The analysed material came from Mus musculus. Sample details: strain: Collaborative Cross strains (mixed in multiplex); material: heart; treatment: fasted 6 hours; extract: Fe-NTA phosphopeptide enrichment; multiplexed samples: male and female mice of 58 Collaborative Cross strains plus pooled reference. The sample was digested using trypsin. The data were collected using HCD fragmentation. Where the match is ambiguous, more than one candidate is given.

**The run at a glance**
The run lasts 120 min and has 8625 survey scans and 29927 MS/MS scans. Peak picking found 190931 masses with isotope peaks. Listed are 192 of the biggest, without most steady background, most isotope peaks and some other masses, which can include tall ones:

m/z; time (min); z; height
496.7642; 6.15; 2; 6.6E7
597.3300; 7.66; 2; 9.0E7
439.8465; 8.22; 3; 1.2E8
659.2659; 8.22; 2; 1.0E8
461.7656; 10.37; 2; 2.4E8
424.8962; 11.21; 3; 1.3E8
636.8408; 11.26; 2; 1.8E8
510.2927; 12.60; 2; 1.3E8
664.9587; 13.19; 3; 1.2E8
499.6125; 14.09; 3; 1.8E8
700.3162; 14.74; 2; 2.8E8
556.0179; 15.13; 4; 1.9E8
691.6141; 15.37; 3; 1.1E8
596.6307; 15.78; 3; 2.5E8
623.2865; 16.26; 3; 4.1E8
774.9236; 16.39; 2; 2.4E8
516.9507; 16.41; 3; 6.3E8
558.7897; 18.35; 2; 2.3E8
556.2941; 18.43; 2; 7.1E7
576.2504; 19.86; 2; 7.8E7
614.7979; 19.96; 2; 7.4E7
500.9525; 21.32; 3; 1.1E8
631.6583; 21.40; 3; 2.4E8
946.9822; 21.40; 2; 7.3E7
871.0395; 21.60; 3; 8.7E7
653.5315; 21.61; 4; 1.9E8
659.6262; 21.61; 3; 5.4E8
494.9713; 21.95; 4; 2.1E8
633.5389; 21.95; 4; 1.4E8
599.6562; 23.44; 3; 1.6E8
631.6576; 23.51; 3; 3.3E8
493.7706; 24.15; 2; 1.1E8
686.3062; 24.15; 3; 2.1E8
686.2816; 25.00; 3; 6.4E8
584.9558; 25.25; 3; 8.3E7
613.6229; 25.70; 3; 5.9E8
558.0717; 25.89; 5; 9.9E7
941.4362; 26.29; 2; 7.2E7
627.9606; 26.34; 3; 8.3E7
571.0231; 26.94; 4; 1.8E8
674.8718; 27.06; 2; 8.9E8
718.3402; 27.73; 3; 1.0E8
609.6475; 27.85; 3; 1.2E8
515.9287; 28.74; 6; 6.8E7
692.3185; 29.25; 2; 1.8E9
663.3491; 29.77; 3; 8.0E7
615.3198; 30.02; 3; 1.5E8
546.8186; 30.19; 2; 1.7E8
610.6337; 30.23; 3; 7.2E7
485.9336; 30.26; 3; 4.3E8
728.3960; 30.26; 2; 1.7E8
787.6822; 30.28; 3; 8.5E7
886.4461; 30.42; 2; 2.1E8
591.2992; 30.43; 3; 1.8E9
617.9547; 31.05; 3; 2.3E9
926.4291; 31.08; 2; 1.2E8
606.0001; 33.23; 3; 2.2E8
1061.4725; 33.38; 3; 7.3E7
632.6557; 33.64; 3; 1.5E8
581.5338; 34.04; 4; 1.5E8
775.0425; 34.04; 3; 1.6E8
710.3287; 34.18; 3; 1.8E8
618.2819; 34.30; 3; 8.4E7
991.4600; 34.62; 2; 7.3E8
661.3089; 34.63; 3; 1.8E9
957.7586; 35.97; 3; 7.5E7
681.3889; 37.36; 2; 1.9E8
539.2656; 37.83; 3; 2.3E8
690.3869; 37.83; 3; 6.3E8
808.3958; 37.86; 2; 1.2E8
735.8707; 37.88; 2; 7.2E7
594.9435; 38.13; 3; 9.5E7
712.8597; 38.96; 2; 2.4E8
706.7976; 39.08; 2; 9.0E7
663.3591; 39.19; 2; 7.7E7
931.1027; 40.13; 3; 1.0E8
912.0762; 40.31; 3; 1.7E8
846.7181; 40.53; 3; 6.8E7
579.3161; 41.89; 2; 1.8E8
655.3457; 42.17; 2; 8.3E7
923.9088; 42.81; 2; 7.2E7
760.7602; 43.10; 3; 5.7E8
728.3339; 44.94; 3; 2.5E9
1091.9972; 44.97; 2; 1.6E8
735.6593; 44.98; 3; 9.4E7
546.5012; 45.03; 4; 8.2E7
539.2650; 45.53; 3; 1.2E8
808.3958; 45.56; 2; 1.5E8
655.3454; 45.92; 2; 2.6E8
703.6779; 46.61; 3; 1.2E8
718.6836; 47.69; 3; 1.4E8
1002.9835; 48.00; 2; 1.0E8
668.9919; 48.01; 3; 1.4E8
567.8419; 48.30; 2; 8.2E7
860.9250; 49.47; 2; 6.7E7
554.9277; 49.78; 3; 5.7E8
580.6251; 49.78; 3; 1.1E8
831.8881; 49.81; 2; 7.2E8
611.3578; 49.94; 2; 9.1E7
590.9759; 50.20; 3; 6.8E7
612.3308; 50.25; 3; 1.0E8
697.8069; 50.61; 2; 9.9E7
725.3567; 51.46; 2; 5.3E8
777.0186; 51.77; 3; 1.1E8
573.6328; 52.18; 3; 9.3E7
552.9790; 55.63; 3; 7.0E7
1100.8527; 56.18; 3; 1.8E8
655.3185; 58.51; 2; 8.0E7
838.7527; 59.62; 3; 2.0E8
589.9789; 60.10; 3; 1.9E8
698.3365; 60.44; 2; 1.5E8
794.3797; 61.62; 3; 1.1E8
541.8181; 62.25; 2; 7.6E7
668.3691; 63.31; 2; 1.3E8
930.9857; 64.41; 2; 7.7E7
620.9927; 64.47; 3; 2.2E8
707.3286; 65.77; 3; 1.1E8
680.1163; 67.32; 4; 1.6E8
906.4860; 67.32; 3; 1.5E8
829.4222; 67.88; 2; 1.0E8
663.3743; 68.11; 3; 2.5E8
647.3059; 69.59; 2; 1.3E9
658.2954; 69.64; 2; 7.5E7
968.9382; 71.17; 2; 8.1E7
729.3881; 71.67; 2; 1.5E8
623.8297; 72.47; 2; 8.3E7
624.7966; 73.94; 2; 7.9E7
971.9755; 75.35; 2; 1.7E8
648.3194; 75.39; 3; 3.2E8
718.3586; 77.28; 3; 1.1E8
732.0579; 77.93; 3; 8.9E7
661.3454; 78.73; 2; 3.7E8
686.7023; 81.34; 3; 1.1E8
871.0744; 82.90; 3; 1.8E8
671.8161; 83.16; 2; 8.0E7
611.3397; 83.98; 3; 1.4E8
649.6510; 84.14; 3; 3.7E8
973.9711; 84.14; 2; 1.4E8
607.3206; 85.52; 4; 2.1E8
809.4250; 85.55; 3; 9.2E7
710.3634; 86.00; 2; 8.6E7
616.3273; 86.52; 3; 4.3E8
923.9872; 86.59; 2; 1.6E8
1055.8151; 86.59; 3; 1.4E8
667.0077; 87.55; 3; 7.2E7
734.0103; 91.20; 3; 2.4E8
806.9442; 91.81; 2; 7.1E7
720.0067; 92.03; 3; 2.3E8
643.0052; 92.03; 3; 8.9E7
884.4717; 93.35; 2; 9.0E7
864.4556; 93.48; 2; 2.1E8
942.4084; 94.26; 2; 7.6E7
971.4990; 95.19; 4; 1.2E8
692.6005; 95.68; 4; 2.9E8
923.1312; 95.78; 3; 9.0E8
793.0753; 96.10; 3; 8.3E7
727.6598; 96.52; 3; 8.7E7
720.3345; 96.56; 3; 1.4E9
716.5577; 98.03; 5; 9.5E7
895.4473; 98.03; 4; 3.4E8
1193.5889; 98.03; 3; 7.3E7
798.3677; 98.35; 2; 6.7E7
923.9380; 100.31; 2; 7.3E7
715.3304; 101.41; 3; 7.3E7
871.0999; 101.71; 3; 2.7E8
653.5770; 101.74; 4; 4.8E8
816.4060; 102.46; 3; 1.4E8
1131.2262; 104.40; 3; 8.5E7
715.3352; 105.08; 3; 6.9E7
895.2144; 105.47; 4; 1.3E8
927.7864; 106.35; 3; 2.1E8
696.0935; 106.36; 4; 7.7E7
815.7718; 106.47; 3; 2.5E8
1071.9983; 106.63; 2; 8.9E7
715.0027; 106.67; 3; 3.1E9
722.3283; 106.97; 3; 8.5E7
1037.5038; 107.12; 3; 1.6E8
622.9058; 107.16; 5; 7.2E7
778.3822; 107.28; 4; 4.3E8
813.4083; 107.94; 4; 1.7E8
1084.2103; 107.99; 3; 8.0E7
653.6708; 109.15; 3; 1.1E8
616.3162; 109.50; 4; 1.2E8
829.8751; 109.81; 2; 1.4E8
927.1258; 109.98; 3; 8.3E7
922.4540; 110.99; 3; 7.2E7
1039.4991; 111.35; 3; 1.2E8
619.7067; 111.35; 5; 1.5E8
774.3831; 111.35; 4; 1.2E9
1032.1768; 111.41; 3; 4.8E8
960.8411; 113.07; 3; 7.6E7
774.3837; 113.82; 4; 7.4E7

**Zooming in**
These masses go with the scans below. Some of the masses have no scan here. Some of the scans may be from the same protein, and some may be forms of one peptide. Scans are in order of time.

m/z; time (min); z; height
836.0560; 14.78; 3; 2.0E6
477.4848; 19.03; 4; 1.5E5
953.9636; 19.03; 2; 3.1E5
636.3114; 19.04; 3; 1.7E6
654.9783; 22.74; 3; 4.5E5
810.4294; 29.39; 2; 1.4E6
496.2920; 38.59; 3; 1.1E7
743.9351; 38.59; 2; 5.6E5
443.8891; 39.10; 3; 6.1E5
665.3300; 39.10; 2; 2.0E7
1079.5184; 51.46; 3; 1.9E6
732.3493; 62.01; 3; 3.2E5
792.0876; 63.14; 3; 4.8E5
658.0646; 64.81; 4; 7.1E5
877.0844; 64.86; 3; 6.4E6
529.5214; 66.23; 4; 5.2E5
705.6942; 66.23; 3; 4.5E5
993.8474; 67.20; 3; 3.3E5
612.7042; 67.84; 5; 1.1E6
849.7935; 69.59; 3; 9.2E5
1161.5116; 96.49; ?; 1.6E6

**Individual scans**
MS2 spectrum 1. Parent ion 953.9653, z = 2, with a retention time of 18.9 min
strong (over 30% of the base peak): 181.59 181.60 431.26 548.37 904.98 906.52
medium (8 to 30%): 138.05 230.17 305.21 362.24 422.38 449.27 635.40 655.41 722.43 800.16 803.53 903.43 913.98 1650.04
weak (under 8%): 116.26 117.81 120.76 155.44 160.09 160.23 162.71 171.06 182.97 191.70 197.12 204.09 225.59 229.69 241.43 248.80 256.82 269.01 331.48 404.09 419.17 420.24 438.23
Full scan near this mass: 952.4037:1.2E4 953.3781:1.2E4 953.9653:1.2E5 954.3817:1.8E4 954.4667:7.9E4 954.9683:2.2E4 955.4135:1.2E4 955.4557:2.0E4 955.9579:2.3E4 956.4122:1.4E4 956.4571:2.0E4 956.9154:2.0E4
Top hit: [TMTpro]-GSPC[Carbamidomethyl]NT[Phospho]PSSSPK[TMTpro], about even, 55%; [TMTpro]-GS[Phospho]PC[Carbamidomethyl]NTPSSSPK[TMTpro], about even, 40%
The fragments leave the site open.
Fragment ions, assuming the first: 305.21 = intact tag; 362.24 = b1; 431.26 = b2-H2O; 449.27 = b2; 548.37 = y2; 635.40 = y3; 722.43 = y4; 903.43 = b6-H3PO4; 904.98 = precursor-H3PO4 2+; 906.52 = y6

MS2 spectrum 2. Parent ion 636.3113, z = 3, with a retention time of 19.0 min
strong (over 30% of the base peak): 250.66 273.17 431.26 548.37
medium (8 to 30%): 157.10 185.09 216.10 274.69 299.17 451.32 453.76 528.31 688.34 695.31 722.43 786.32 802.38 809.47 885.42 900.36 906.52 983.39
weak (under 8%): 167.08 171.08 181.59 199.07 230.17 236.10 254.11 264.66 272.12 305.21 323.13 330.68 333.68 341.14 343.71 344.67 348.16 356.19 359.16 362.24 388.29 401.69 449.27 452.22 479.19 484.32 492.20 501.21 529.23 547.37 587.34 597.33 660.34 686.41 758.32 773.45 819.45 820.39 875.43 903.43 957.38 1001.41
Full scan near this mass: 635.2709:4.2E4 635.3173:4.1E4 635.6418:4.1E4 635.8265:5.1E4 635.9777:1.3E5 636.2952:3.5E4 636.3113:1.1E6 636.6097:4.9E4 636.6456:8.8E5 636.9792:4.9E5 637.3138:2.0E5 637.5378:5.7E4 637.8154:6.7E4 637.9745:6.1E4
Top hit: [TMTpro]-GS[Phospho]PC[Carbamidomethyl]NTPSSSPK[TMTpro], almost certain, 99%
Fragment ions: 157.10 = int(PS-CO); 167.08 = int(PS-H2O); 185.09 = int(PS); 216.10 = int(NT); 254.11 = int(PSS-H2O); 272.12 = int(PSS); 274.69 = y2 2+; 305.21 = intact tag; 359.16 = int(PSSS); 362.24 = b1; 431.26 = b2-H3PO4; 451.32 = y1; 453.76 = y6 2+; 528.31 = b3-H3PO4; 529.23 = b2; 548.37 = y2; 688.34 = b4-H3PO4; 722.43 = y4; 758.32 = a4; 786.32 = b4; 802.38 = b5-H3PO4; 809.47 = y5; 900.36 = b5; 903.43 = b6-H3PO4; 906.52 = y6; 983.39 = b6-H2O; 1001.41 = b6

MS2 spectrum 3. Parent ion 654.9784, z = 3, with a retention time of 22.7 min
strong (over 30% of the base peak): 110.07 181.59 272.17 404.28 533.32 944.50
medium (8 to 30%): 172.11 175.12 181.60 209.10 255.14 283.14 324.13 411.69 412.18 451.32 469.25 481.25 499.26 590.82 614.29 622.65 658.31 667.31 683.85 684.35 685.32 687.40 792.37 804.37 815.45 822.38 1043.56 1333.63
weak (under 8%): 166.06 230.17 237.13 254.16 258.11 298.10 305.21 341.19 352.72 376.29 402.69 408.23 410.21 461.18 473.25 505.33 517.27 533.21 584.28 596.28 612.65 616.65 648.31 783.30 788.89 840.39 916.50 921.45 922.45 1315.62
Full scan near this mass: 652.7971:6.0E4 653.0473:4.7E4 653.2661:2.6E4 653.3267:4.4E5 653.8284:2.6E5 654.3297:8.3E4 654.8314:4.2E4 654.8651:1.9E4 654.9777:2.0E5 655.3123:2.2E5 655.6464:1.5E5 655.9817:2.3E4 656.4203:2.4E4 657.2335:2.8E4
Top hit: [TMTpro]-VEPGQEVHADASS[Phospho]PR, almost certain, 98%
Fragment ions: 110.07 = imm H; 175.12 = y1; 209.10 = int(HA); 237.13 = int(VH); 254.16 = y2-H2O; 255.14 = y2-NH3; 258.11 = int(QE); 272.17 = y2; 283.14 = int(PGQ); 305.21 = intact tag; 324.13 = int(HAD); 341.19 = y3-H3PO4; 376.29 = a1; 404.28 = b1; 411.69 = y8-H3PO4 2+; 412.18 = int(EPGQ); 499.26 = y5-H3PO4; 505.33 = a2; 533.32 = b2; 590.82 = b8 2+; 614.29 = y6-H3PO4; 648.31 = int(PGQEVH); 683.85 = b10 2+; 685.32 = y7-H3PO4; 687.40 = b4; 783.30 = y7; 815.45 = b5; 822.38 = y8-H3PO4; 916.50 = a6; 921.45 = y9-H3PO4; 922.45 = y9-H3PO4 isotope; 944.50 = b6; 1043.56 = b7

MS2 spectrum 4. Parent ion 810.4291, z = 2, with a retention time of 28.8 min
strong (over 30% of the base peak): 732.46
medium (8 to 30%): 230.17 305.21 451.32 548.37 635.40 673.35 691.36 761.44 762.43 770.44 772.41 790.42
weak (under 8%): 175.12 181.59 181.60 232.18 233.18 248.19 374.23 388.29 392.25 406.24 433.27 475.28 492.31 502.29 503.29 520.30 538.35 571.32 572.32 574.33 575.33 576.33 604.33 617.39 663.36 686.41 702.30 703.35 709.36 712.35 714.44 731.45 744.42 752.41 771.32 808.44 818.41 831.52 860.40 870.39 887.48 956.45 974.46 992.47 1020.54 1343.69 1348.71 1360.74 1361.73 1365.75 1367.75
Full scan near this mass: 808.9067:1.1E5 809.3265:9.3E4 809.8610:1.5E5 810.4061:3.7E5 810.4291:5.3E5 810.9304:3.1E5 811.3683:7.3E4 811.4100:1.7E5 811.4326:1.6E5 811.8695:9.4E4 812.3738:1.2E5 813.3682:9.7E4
Top hit: [TMTpro]-ST[Phospho]ESVPPSK[TMTpro], more likely than not, 75%; [TMTpro]-S[Phospho]TESVPPSK[TMTpro], less likely, 25%
The fragments leave the site open.
Fragment ions, assuming the first: 305.21 = intact tag; 392.25 = b1; 451.32 = y1; 475.28 = b2-H3PO4; 538.35 = y2; 604.33 = b3-H3PO4; 617.39 = y3-H2O; 635.40 = y3; 691.36 = b4-H3PO4; 702.30 = b3; 714.44 = y4-H2O; 732.46 = y4; 761.44 = precursor-H3PO4 2+; 771.32 = b4-H2O; 790.42 = b5-H3PO4; 831.52 = y5; 870.39 = b5-H2O; 887.48 = b6-H3PO4

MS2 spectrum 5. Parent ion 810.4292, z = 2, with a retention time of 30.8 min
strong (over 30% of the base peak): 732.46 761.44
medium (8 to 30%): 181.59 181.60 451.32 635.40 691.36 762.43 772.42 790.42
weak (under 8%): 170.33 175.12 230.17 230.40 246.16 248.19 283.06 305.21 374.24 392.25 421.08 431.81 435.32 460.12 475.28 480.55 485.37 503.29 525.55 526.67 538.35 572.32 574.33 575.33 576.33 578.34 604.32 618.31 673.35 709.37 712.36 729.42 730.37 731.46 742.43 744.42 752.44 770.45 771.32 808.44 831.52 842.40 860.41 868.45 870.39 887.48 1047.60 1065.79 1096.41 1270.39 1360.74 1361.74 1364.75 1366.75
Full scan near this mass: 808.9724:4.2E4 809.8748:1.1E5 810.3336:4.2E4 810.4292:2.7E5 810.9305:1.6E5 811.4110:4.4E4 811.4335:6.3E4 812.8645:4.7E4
Top hit: [TMTpro]-ST[Phospho]ESVPPSK[TMTpro], more likely than not, 80%; [TMTpro]-S[Phospho]TESVPPSK[TMTpro], less likely, 15%
The fragments leave the site open.
Fragment ions, assuming the first: 305.21 = intact tag; 392.25 = b1; 451.32 = y1; 475.28 = b2-H3PO4; 538.35 = y2; 604.32 = b3-H3PO4; 635.40 = y3; 691.36 = b4-H3PO4; 732.46 = y4; 761.44 = precursor-H3PO4 2+; 771.32 = b4-H2O; 790.42 = b5-H3PO4; 831.52 = y5; 870.39 = b5-H2O; 887.48 = b6-H3PO4; 1047.60 = y7

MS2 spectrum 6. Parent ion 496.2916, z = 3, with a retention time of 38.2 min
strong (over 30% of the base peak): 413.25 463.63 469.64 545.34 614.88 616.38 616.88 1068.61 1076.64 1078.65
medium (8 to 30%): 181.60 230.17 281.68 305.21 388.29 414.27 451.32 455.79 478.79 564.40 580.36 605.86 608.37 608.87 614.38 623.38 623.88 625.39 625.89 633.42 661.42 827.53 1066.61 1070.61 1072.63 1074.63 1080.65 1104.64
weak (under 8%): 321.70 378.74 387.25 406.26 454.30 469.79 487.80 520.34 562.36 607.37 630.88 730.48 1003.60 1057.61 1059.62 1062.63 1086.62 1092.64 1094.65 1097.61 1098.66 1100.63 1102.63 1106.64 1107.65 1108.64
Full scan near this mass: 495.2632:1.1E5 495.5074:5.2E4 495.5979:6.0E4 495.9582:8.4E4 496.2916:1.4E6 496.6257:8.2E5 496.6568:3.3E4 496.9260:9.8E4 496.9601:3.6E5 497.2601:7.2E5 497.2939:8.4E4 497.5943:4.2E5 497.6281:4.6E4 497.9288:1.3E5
Top hit: [TMTpro]-TRPPS[Phospho]LK[TMTpro], almost certain, 99%
Fragment ions: 281.68 = b2 2+; 305.21 = intact tag; 321.70 = b3-NH3 2+; 378.74 = b4 2+; 406.26 = b1; 413.25 = b5-H3PO4 2+; 414.27 = y5-H3PO4 2+; 451.32 = y1; 463.63 = precursor-H3PO4 3+; 469.79 = b6-H3PO4 2+; 545.34 = b2-NH3; 562.36 = b2; 564.40 = y2; 633.42 = y3-H3PO4; 730.48 = y4-H3PO4; 827.53 = y5-H3PO4

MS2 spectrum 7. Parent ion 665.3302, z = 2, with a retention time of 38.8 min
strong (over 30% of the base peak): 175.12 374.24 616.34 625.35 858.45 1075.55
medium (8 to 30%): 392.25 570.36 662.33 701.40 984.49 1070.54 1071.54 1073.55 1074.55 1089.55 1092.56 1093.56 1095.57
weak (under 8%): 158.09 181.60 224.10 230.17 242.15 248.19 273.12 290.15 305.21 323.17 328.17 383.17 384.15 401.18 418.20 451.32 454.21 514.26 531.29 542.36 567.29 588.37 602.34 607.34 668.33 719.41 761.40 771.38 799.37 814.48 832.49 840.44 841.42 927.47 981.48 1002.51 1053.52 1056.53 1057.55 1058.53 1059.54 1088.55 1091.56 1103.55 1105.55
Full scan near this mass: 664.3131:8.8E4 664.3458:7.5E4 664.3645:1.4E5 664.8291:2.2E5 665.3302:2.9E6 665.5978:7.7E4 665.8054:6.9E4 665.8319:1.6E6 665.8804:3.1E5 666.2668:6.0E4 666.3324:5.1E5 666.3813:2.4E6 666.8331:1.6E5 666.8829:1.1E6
Top hit: [TMTpro]-S[Phospho]PVMLQDR, almost certain, 99%
Fragment ions: 158.09 = y1-NH3; 175.12 = y1; 273.12 = y2-NH3; 290.15 = y2; 305.21 = intact tag; 328.17 = int(PVM); 401.18 = y3-NH3; 418.20 = y3; 514.26 = y4-NH3; 531.29 = y4; 570.36 = b3-H3PO4; 616.34 = precursor-H3PO4 2+; 662.33 = y5; 668.33 = b3; 701.40 = b4-H3PO4; 761.40 = y6; 771.38 = a4; 799.37 = b4; 814.48 = b5-H3PO4; 840.44 = y7-H2O; 841.42 = y7-NH3; 858.45 = y7

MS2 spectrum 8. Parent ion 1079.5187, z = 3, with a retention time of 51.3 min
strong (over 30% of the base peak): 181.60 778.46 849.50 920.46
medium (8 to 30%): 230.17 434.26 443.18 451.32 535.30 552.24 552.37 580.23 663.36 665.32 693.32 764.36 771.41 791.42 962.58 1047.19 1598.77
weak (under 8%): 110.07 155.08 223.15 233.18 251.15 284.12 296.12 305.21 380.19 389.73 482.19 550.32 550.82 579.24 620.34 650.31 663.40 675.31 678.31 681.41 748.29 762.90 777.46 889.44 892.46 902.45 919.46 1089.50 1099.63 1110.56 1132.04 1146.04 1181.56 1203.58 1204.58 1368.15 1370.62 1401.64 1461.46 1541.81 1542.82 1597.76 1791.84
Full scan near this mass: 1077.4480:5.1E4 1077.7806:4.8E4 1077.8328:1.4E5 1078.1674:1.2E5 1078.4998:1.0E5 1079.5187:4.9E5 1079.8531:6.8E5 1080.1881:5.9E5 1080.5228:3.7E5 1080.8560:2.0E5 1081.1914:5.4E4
Top hit: [TMTpro]-ETQQEPGEES[Phospho]PVPSEEHLAPETK[TMTpro], almost certain, 99%
Fragment ions: 110.07 = imm H; 155.08 = int(PG); 223.15 = int(HL-CO); 251.15 = int(HL); 284.12 = int(EPG); 305.21 = intact tag; 380.19 = int(EHL); 389.73 = y4 2+; 434.26 = b1; 443.18 = int(PSEE); 451.32 = y1; 535.30 = b2; 550.32 = y7 2+; 552.37 = y2; 580.23 = int(PSEEH); 663.36 = b3; 663.40 = y3-H2O; 681.41 = y3; 693.32 = int(PSEEHL); 771.41 = y11 2+; 778.46 = y4; 791.42 = b4; 849.50 = y5; 892.46 = a5; 902.45 = b5-H2O; 920.46 = b5; 962.58 = y6; 1099.63 = y7; 1203.58 = b8; 1204.58 = b8 isotope; 1401.64 = b10-H3PO4; 1541.81 = y11; 1542.82 = y11 isotope; 1597.76 = b12-H3PO4; 1598.77 = b12-H3PO4 isotope

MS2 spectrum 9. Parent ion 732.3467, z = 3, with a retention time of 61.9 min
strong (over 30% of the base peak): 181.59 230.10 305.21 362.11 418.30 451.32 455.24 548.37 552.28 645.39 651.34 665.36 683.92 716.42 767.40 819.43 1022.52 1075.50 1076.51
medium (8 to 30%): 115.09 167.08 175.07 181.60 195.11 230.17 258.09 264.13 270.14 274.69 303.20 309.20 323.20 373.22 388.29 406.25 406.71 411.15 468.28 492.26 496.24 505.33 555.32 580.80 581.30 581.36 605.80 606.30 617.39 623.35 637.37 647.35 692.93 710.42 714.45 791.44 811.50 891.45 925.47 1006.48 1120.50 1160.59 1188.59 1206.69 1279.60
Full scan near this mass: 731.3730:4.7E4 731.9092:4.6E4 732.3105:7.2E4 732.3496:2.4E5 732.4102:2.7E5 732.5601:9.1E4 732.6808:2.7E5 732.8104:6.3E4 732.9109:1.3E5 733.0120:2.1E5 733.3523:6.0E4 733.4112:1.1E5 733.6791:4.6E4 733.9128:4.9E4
Top hit: [TMTpro]-LSC[Carbamidomethyl]PEDS[Phospho]LPPS[Phospho]PK[TMTpro], almost certain, 99%
Fragment ions: 274.69 = y2 2+; 305.21 = intact tag; 309.20 = y3-H3PO4 2+; 362.11 = int(PPS[Phospho]); 406.25 = y5-H3PO4 2+; 406.71 = y4 2+; 418.30 = b1; 451.32 = y1; 455.24 = y5 2+; 505.33 = b2; 548.37 = y2; 617.39 = y3-H3PO4; 637.37 = a3; 647.35 = b3-H2O; 665.36 = b3; 714.45 = y4-H3PO4; 811.50 = y5-H3PO4; 891.45 = b5; 1006.48 = b6; 1075.50 = b7-H3PO4; 1076.51 = b7-H3PO4 isotope; 1188.59 = b8-H3PO4

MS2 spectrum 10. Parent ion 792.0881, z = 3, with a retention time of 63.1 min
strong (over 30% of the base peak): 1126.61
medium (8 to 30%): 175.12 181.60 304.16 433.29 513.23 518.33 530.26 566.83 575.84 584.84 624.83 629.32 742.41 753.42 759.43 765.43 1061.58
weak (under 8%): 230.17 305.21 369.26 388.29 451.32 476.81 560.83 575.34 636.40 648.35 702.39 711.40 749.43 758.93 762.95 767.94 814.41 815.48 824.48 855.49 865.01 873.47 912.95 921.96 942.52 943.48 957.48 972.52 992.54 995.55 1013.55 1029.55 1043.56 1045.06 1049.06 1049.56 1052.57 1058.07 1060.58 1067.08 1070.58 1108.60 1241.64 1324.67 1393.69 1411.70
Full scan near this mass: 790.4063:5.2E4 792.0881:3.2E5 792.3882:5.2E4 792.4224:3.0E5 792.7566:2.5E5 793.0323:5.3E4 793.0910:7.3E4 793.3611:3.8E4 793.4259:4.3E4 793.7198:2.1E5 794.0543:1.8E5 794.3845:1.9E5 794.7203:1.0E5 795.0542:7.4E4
Top hit: [TMTpro]-K[TMTpro]QST[Phospho]DPSSILVPEER, highly likely, 95%
Fragment ions: 175.12 = y1; 304.16 = y2; 305.21 = intact tag; 369.26 = b1 2+; 433.29 = b2 2+; 476.81 = b3 2+; 513.23 = y4-NH3; 518.33 = b4-H3PO4 2+; 530.26 = y4; 575.84 = b5-H3PO4 2+; 624.83 = b5 2+; 629.32 = y5; 711.40 = b8-H3PO4 2+; 742.41 = y6; 759.43 = precursor-H3PO4 3+; 767.94 = b9-H3PO4 2+; 824.48 = b10-H3PO4 2+; 855.49 = y7; 873.47 = b10 2+; 942.52 = y8; 1029.55 = y9; 1108.60 = y10-H2O; 1126.61 = y10; 1241.64 = y11; 1324.67 = y12-H3PO4; 1411.70 = y13-H3PO4

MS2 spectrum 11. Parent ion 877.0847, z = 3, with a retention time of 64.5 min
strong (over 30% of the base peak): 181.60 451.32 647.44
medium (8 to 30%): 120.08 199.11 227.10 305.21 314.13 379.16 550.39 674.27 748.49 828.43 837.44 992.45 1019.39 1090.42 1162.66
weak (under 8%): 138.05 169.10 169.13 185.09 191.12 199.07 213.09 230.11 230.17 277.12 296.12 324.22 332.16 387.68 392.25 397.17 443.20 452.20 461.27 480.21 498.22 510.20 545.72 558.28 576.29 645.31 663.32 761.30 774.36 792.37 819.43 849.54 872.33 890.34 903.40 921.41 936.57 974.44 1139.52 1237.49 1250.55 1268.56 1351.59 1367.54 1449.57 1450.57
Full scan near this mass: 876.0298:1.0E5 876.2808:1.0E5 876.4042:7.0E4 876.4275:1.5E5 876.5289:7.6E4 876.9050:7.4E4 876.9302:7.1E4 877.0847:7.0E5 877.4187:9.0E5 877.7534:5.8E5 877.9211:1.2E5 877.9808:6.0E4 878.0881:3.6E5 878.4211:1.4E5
Top hit: [TMTpro]-SS[Phospho]DSEEAFETPESTTPVK[TMTpro], highly likely, 95%
Fragment ions: 120.08 = imm F; 199.11 = int(TP); 227.10 = int(PE); 277.12 = int(FE); 296.12 = int(PES-H2O); 305.21 = intact tag; 314.13 = int(PES); 324.22 = y3 2+; 392.25 = b1; 451.32 = y1; 461.27 = b2-H3PO4; 550.39 = y2; 576.29 = b3-H3PO4; 647.44 = y3; 663.32 = b4-H3PO4; 674.27 = b3; 748.49 = y4; 761.30 = b4; 792.37 = b5-H3PO4; 849.54 = y5; 872.33 = b5-H2O; 890.34 = b5; 921.41 = b6-H3PO4; 936.57 = y6; 992.45 = b7-H3PO4; 1019.39 = b6; 1090.42 = b7; 1139.52 = b8-H3PO4; 1162.66 = y8; 1237.49 = b8; 1268.56 = b9-H3PO4; 1449.57 = b10-H2O; 1450.57 = b10-H2O isotope

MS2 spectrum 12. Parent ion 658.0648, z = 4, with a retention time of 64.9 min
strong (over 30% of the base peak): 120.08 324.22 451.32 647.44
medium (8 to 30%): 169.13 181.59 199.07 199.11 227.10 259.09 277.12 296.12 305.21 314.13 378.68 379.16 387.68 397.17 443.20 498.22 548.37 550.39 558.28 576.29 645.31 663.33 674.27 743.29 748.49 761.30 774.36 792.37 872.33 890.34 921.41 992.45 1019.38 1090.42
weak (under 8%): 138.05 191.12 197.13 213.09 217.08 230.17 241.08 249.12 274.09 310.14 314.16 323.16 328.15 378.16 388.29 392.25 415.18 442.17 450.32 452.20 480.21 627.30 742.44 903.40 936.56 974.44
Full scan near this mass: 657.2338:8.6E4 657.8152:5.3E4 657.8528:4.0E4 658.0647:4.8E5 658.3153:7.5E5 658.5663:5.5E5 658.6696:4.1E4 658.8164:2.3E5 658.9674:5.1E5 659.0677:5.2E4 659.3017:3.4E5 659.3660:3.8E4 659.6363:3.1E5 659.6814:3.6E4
The same neutral mass as scan 11, at another charge and at about the same time. Shared peaks include scan 11's b6, b7, y1, y2, y3, y3 2+, y4 and y6.
Top hit: [TMTpro]-SS[Phospho]DSEEAFETPESTTPVK[TMTpro], almost certain, 98%
Fragment ions: 120.08 = imm F; 169.13 = int(PV-CO); 197.13 = int(PV); 199.07 = int(SE-H2O); 199.11 = int(TP); 217.08 = int(SE); 227.10 = int(PE); 241.08 = int(EE-H2O); 249.12 = int(FE-CO); 259.09 = int(EE); 277.12 = int(FE); 296.12 = int(PES-H2O); 305.21 = intact tag; 310.14 = int(ETP-H2O); 314.13 = int(PES); 324.22 = y3 2+; 328.15 = int(ETP); 378.16 = int(FET); 392.25 = b1; 415.18 = int(TPES); 451.32 = y1; 550.39 = y2; 576.29 = b3-H3PO4; 647.44 = y3; 663.33 = b4-H3PO4; 674.27 = b3; 743.29 = b4-H2O; 748.49 = y4; 761.30 = b4; 792.37 = b5-H3PO4; 872.33 = b5-H2O; 890.34 = b5; 921.41 = b6-H3PO4; 936.56 = y6; 992.45 = b7-H3PO4; 1019.38 = b6; 1090.42 = b7

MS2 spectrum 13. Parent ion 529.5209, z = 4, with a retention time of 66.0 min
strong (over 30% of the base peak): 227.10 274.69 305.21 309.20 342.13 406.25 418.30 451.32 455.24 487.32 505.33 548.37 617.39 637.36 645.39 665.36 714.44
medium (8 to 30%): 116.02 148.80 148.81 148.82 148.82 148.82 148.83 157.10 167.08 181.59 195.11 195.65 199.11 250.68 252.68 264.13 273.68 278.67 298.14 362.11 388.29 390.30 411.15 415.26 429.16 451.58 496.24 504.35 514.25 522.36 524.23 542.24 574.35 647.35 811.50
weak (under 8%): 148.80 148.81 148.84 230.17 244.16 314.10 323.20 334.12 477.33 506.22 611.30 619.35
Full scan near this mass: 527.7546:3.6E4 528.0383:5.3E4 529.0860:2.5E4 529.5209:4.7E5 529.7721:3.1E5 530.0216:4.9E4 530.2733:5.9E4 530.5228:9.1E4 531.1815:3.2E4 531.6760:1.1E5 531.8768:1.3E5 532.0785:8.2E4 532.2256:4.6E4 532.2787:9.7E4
Against scan 9, the neutral mass is about 79.96 Da lighter. Recurring here: that scan's b1, b2, b3, y1, y2, y2 2+ and y5 2+.
Top hit: [TMTpro]-LSC[Carbamidomethyl]PEDSLPPS[Phospho]PK[TMTpro], almost certain, 99%
Fragment ions: 195.11 = int(PP); 199.11 = int(PE-CO); 227.10 = int(PE); 274.69 = y2 2+; 305.21 = intact tag; 309.20 = y3-H3PO4 2+; 342.13 = int(PED); 362.11 = int(PPS[Phospho]); 390.30 = a1; 406.25 = y5-H3PO4 2+; 418.30 = b1; 429.16 = int(PEDS); 451.32 = y1; 455.24 = y5 2+; 477.33 = a2; 487.32 = b2-H2O; 505.33 = b2; 542.24 = int(PEDSL); 548.37 = y2; 617.39 = y3-H3PO4; 637.36 = a3; 647.35 = b3-H2O; 665.36 = b3; 714.44 = y4-H3PO4; 811.50 = y5-H3PO4

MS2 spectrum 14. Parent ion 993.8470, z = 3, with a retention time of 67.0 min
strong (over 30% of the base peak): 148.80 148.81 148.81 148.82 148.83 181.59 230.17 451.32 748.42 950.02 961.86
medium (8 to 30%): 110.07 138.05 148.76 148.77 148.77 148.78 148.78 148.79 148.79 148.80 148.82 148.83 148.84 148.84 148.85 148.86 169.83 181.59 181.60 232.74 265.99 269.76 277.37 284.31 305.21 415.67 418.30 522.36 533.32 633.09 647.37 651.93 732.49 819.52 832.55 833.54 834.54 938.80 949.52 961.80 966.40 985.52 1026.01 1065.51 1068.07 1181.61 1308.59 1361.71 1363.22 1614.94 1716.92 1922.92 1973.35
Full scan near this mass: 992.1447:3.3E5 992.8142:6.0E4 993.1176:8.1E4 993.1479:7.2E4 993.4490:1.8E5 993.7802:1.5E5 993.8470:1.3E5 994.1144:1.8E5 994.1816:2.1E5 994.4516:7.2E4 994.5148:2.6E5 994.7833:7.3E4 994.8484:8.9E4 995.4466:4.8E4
Top hit: [TMTpro]-LDNTPAS[Phospho]PPRSPTEPSDTPIAK[TMTpro], more likely than not, 70%; [TMTpro]-LDNTPASPPRSPTEPS[Phospho]DTPIAK[TMTpro], less likely, 10%; [TMTpro]-LDNTPASPPRS[Phospho]PTEPSDTPIAK[TMTpro], less likely, 5%
The fragments leave the site open.
Fragment ions, assuming the first: 305.21 = intact tag; 418.30 = b1; 451.32 = y1; 522.36 = y2; 533.32 = b2; 647.37 = b3; 732.49 = y4; 748.42 = b4; 833.54 = y5; 834.54 = y5 isotope; 985.52 = b7-H3PO4

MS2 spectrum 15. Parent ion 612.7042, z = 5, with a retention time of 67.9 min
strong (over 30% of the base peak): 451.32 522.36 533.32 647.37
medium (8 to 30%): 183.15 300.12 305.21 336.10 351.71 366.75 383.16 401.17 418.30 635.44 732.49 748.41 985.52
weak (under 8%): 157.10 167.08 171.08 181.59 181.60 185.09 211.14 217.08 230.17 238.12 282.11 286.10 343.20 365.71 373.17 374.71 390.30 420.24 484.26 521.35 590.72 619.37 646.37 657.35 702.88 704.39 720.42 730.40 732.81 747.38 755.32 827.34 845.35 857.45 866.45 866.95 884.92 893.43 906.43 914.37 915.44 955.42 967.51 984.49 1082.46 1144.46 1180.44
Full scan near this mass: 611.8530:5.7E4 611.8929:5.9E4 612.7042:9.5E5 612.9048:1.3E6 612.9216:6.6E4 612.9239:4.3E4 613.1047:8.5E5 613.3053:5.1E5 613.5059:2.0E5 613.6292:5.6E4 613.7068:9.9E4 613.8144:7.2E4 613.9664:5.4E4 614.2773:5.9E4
Top hit: [TMTpro]-LDNTPAS[Phospho]PPRSPT[Phospho]EPSDTPIAK[TMTpro], about even, 40%; [TMTpro]-LDNTPAS[Phospho]PPRS[Phospho]PTEPSDTPIAK[TMTpro], less likely, 20%; [TMTpro]-LDNTPASPPRS[Phospho]PT[Phospho]EPSDTPIAK[TMTpro], less likely, 10%; [TMTpro]-LDNTPAS[Phospho]PPRSPTEPSDT[Phospho]PIAK[TMTpro], less likely, 5%
The fragments leave the site open.
Fragment ions, assuming the first: 157.10 = int(SP-CO); 167.08 = int(SP-H2O); 183.15 = int(PI-CO); 185.09 = int(SP); 211.14 = int(PI); 217.08 = int(DT); 282.11 = int(PSD-H2O); 300.12 = int(PSD); 305.21 = intact tag; 336.10 = int(PAS[Phospho]); 366.75 = y4 2+; 390.30 = a1; 401.17 = int(PSDT); 418.30 = b1; 451.32 = y1; 522.36 = y2; 533.32 = b2; 619.37 = a3; 635.44 = y3; 647.37 = b3; 720.42 = a4; 730.40 = b4-H2O; 732.49 = y4; 748.41 = b4; 915.44 = b14-H3PO4 2+; 955.42 = b14-H2O 2+; 985.52 = b7-H3PO4

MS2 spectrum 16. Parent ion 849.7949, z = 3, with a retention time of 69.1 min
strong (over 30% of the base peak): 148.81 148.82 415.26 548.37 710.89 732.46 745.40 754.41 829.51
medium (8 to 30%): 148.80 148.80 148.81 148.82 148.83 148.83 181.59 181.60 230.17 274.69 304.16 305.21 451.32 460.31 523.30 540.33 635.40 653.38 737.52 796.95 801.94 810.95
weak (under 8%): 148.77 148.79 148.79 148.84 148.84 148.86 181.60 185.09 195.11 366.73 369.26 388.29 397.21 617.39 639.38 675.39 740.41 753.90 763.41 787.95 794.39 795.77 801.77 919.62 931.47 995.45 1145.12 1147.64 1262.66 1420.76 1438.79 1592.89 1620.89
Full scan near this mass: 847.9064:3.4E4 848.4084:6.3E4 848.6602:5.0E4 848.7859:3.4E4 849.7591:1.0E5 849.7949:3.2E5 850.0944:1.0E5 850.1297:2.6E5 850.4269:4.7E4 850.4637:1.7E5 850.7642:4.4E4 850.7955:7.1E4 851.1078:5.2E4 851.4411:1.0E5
Relative to scan 9, the neutral mass is about 352.34 Da heavier. Recurring here: that scan's y1, y2 and y2 2+.
Top hit: [TMTpro]-K[TMTpro]LS[Phospho]C[Carbamidomethyl]PEDSLPPSPK[TMTpro], almost certain, 99%
Fragment ions: 185.09 = int(PS); 195.11 = int(PP); 274.69 = y2 2+; 305.21 = intact tag; 366.73 = y4 2+; 369.26 = b1 2+; 415.26 = y5 2+; 451.32 = y1; 460.31 = b3-H3PO4 2+; 540.33 = b4-H3PO4 2+; 548.37 = y2; 617.39 = y3-H2O; 635.40 = y3; 653.38 = b6-H3PO4 2+; 710.89 = b7-H3PO4 2+; 732.46 = y4; 737.52 = b1; 754.41 = b8-H3PO4 2+; 794.39 = b8-H2O 2+; 810.95 = b9-H3PO4 2+; 829.51 = y5; 919.62 = b3-H3PO4; 1420.76 = b7-H3PO4; 1620.89 = b9-H3PO4

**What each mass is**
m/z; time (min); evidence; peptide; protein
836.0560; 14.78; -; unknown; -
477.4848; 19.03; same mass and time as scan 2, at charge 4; [TMTpro]-GS[Phospho]PC[Carbamidomethyl]NTPSSSPK[TMTpro]; Tacc2
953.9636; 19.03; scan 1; [TMTpro]-GSPC[Carbamidomethyl]NT[Phospho]PSSSPK[TMTpro] (site uncertain); Tacc2
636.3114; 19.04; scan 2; [TMTpro]-GS[Phospho]PC[Carbamidomethyl]NTPSSSPK[TMTpro]; Tacc2
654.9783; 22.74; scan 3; [TMTpro]-VEPGQEVHADASS[Phospho]PR; Tacc2
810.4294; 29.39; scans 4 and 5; [TMTpro]-ST[Phospho]ESVPPSK[TMTpro] (site uncertain); Tacc2
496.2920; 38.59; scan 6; [TMTpro]-TRPPS[Phospho]LK[TMTpro]; Tacc2
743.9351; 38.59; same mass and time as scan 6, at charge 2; [TMTpro]-TRPPS[Phospho]LK[TMTpro]; Tacc2
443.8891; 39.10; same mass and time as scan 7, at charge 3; [TMTpro]-S[Phospho]PVMLQDR; Tacc2
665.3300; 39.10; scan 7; [TMTpro]-S[Phospho]PVMLQDR; Tacc2
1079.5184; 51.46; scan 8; [TMTpro]-ETQQEPGEES[Phospho]PVPSEEHLAPETK[TMTpro]; Tacc2
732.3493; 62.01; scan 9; [TMTpro]-LSC[Carbamidomethyl]PEDS[Phospho]LPPS[Phospho]PK[TMTpro]; Tacc2
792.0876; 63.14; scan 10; [TMTpro]-K[TMTpro]QST[Phospho]DPSSILVPEER; Tacc2
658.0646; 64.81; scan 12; [TMTpro]-SS[Phospho]DSEEAFETPESTTPVK[TMTpro]; Tacc2
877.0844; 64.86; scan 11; [TMTpro]-SS[Phospho]DSEEAFETPESTTPVK[TMTpro]; Tacc2
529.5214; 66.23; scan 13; [TMTpro]-LSC[Carbamidomethyl]PEDSLPPS[Phospho]PK[TMTpro]; Tacc2
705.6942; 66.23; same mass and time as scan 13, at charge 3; [TMTpro]-LSC[Carbamidomethyl]PEDSLPPS[Phospho]PK[TMTpro]; Tacc2
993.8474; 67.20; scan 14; [TMTpro]-LDNTPAS[Phospho]PPRSPTEPSDTPIAK[TMTpro] (site uncertain); Tacc2
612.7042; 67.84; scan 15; [TMTpro]-LDNTPAS[Phospho]PPRSPT[Phospho]EPSDTPIAK[TMTpro] (only a guess); Tacc2, if the peptide is right
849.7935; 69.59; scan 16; [TMTpro]-K[TMTpro]LS[Phospho]C[Carbamidomethyl]PEDSLPPSPK[TMTpro]; Tacc2
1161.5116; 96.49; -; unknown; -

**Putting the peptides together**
- Scans 1, 2, 3, 4, 5, 6, 7, 8, 9, 10, 11, 12, 13, 14 and 16: 11 peptides of Transforming, acidic coiled-coil containing protein 2 (Tacc2, E9Q8T1). These scans cover residues 659-666, 737-751, 774-787, 827-841, 865-876, 1841-1858, 1968-1976, 2026-2032, 2048-2070 and 2207-2228 of its 2879 residues. Scan 15 may belong here too.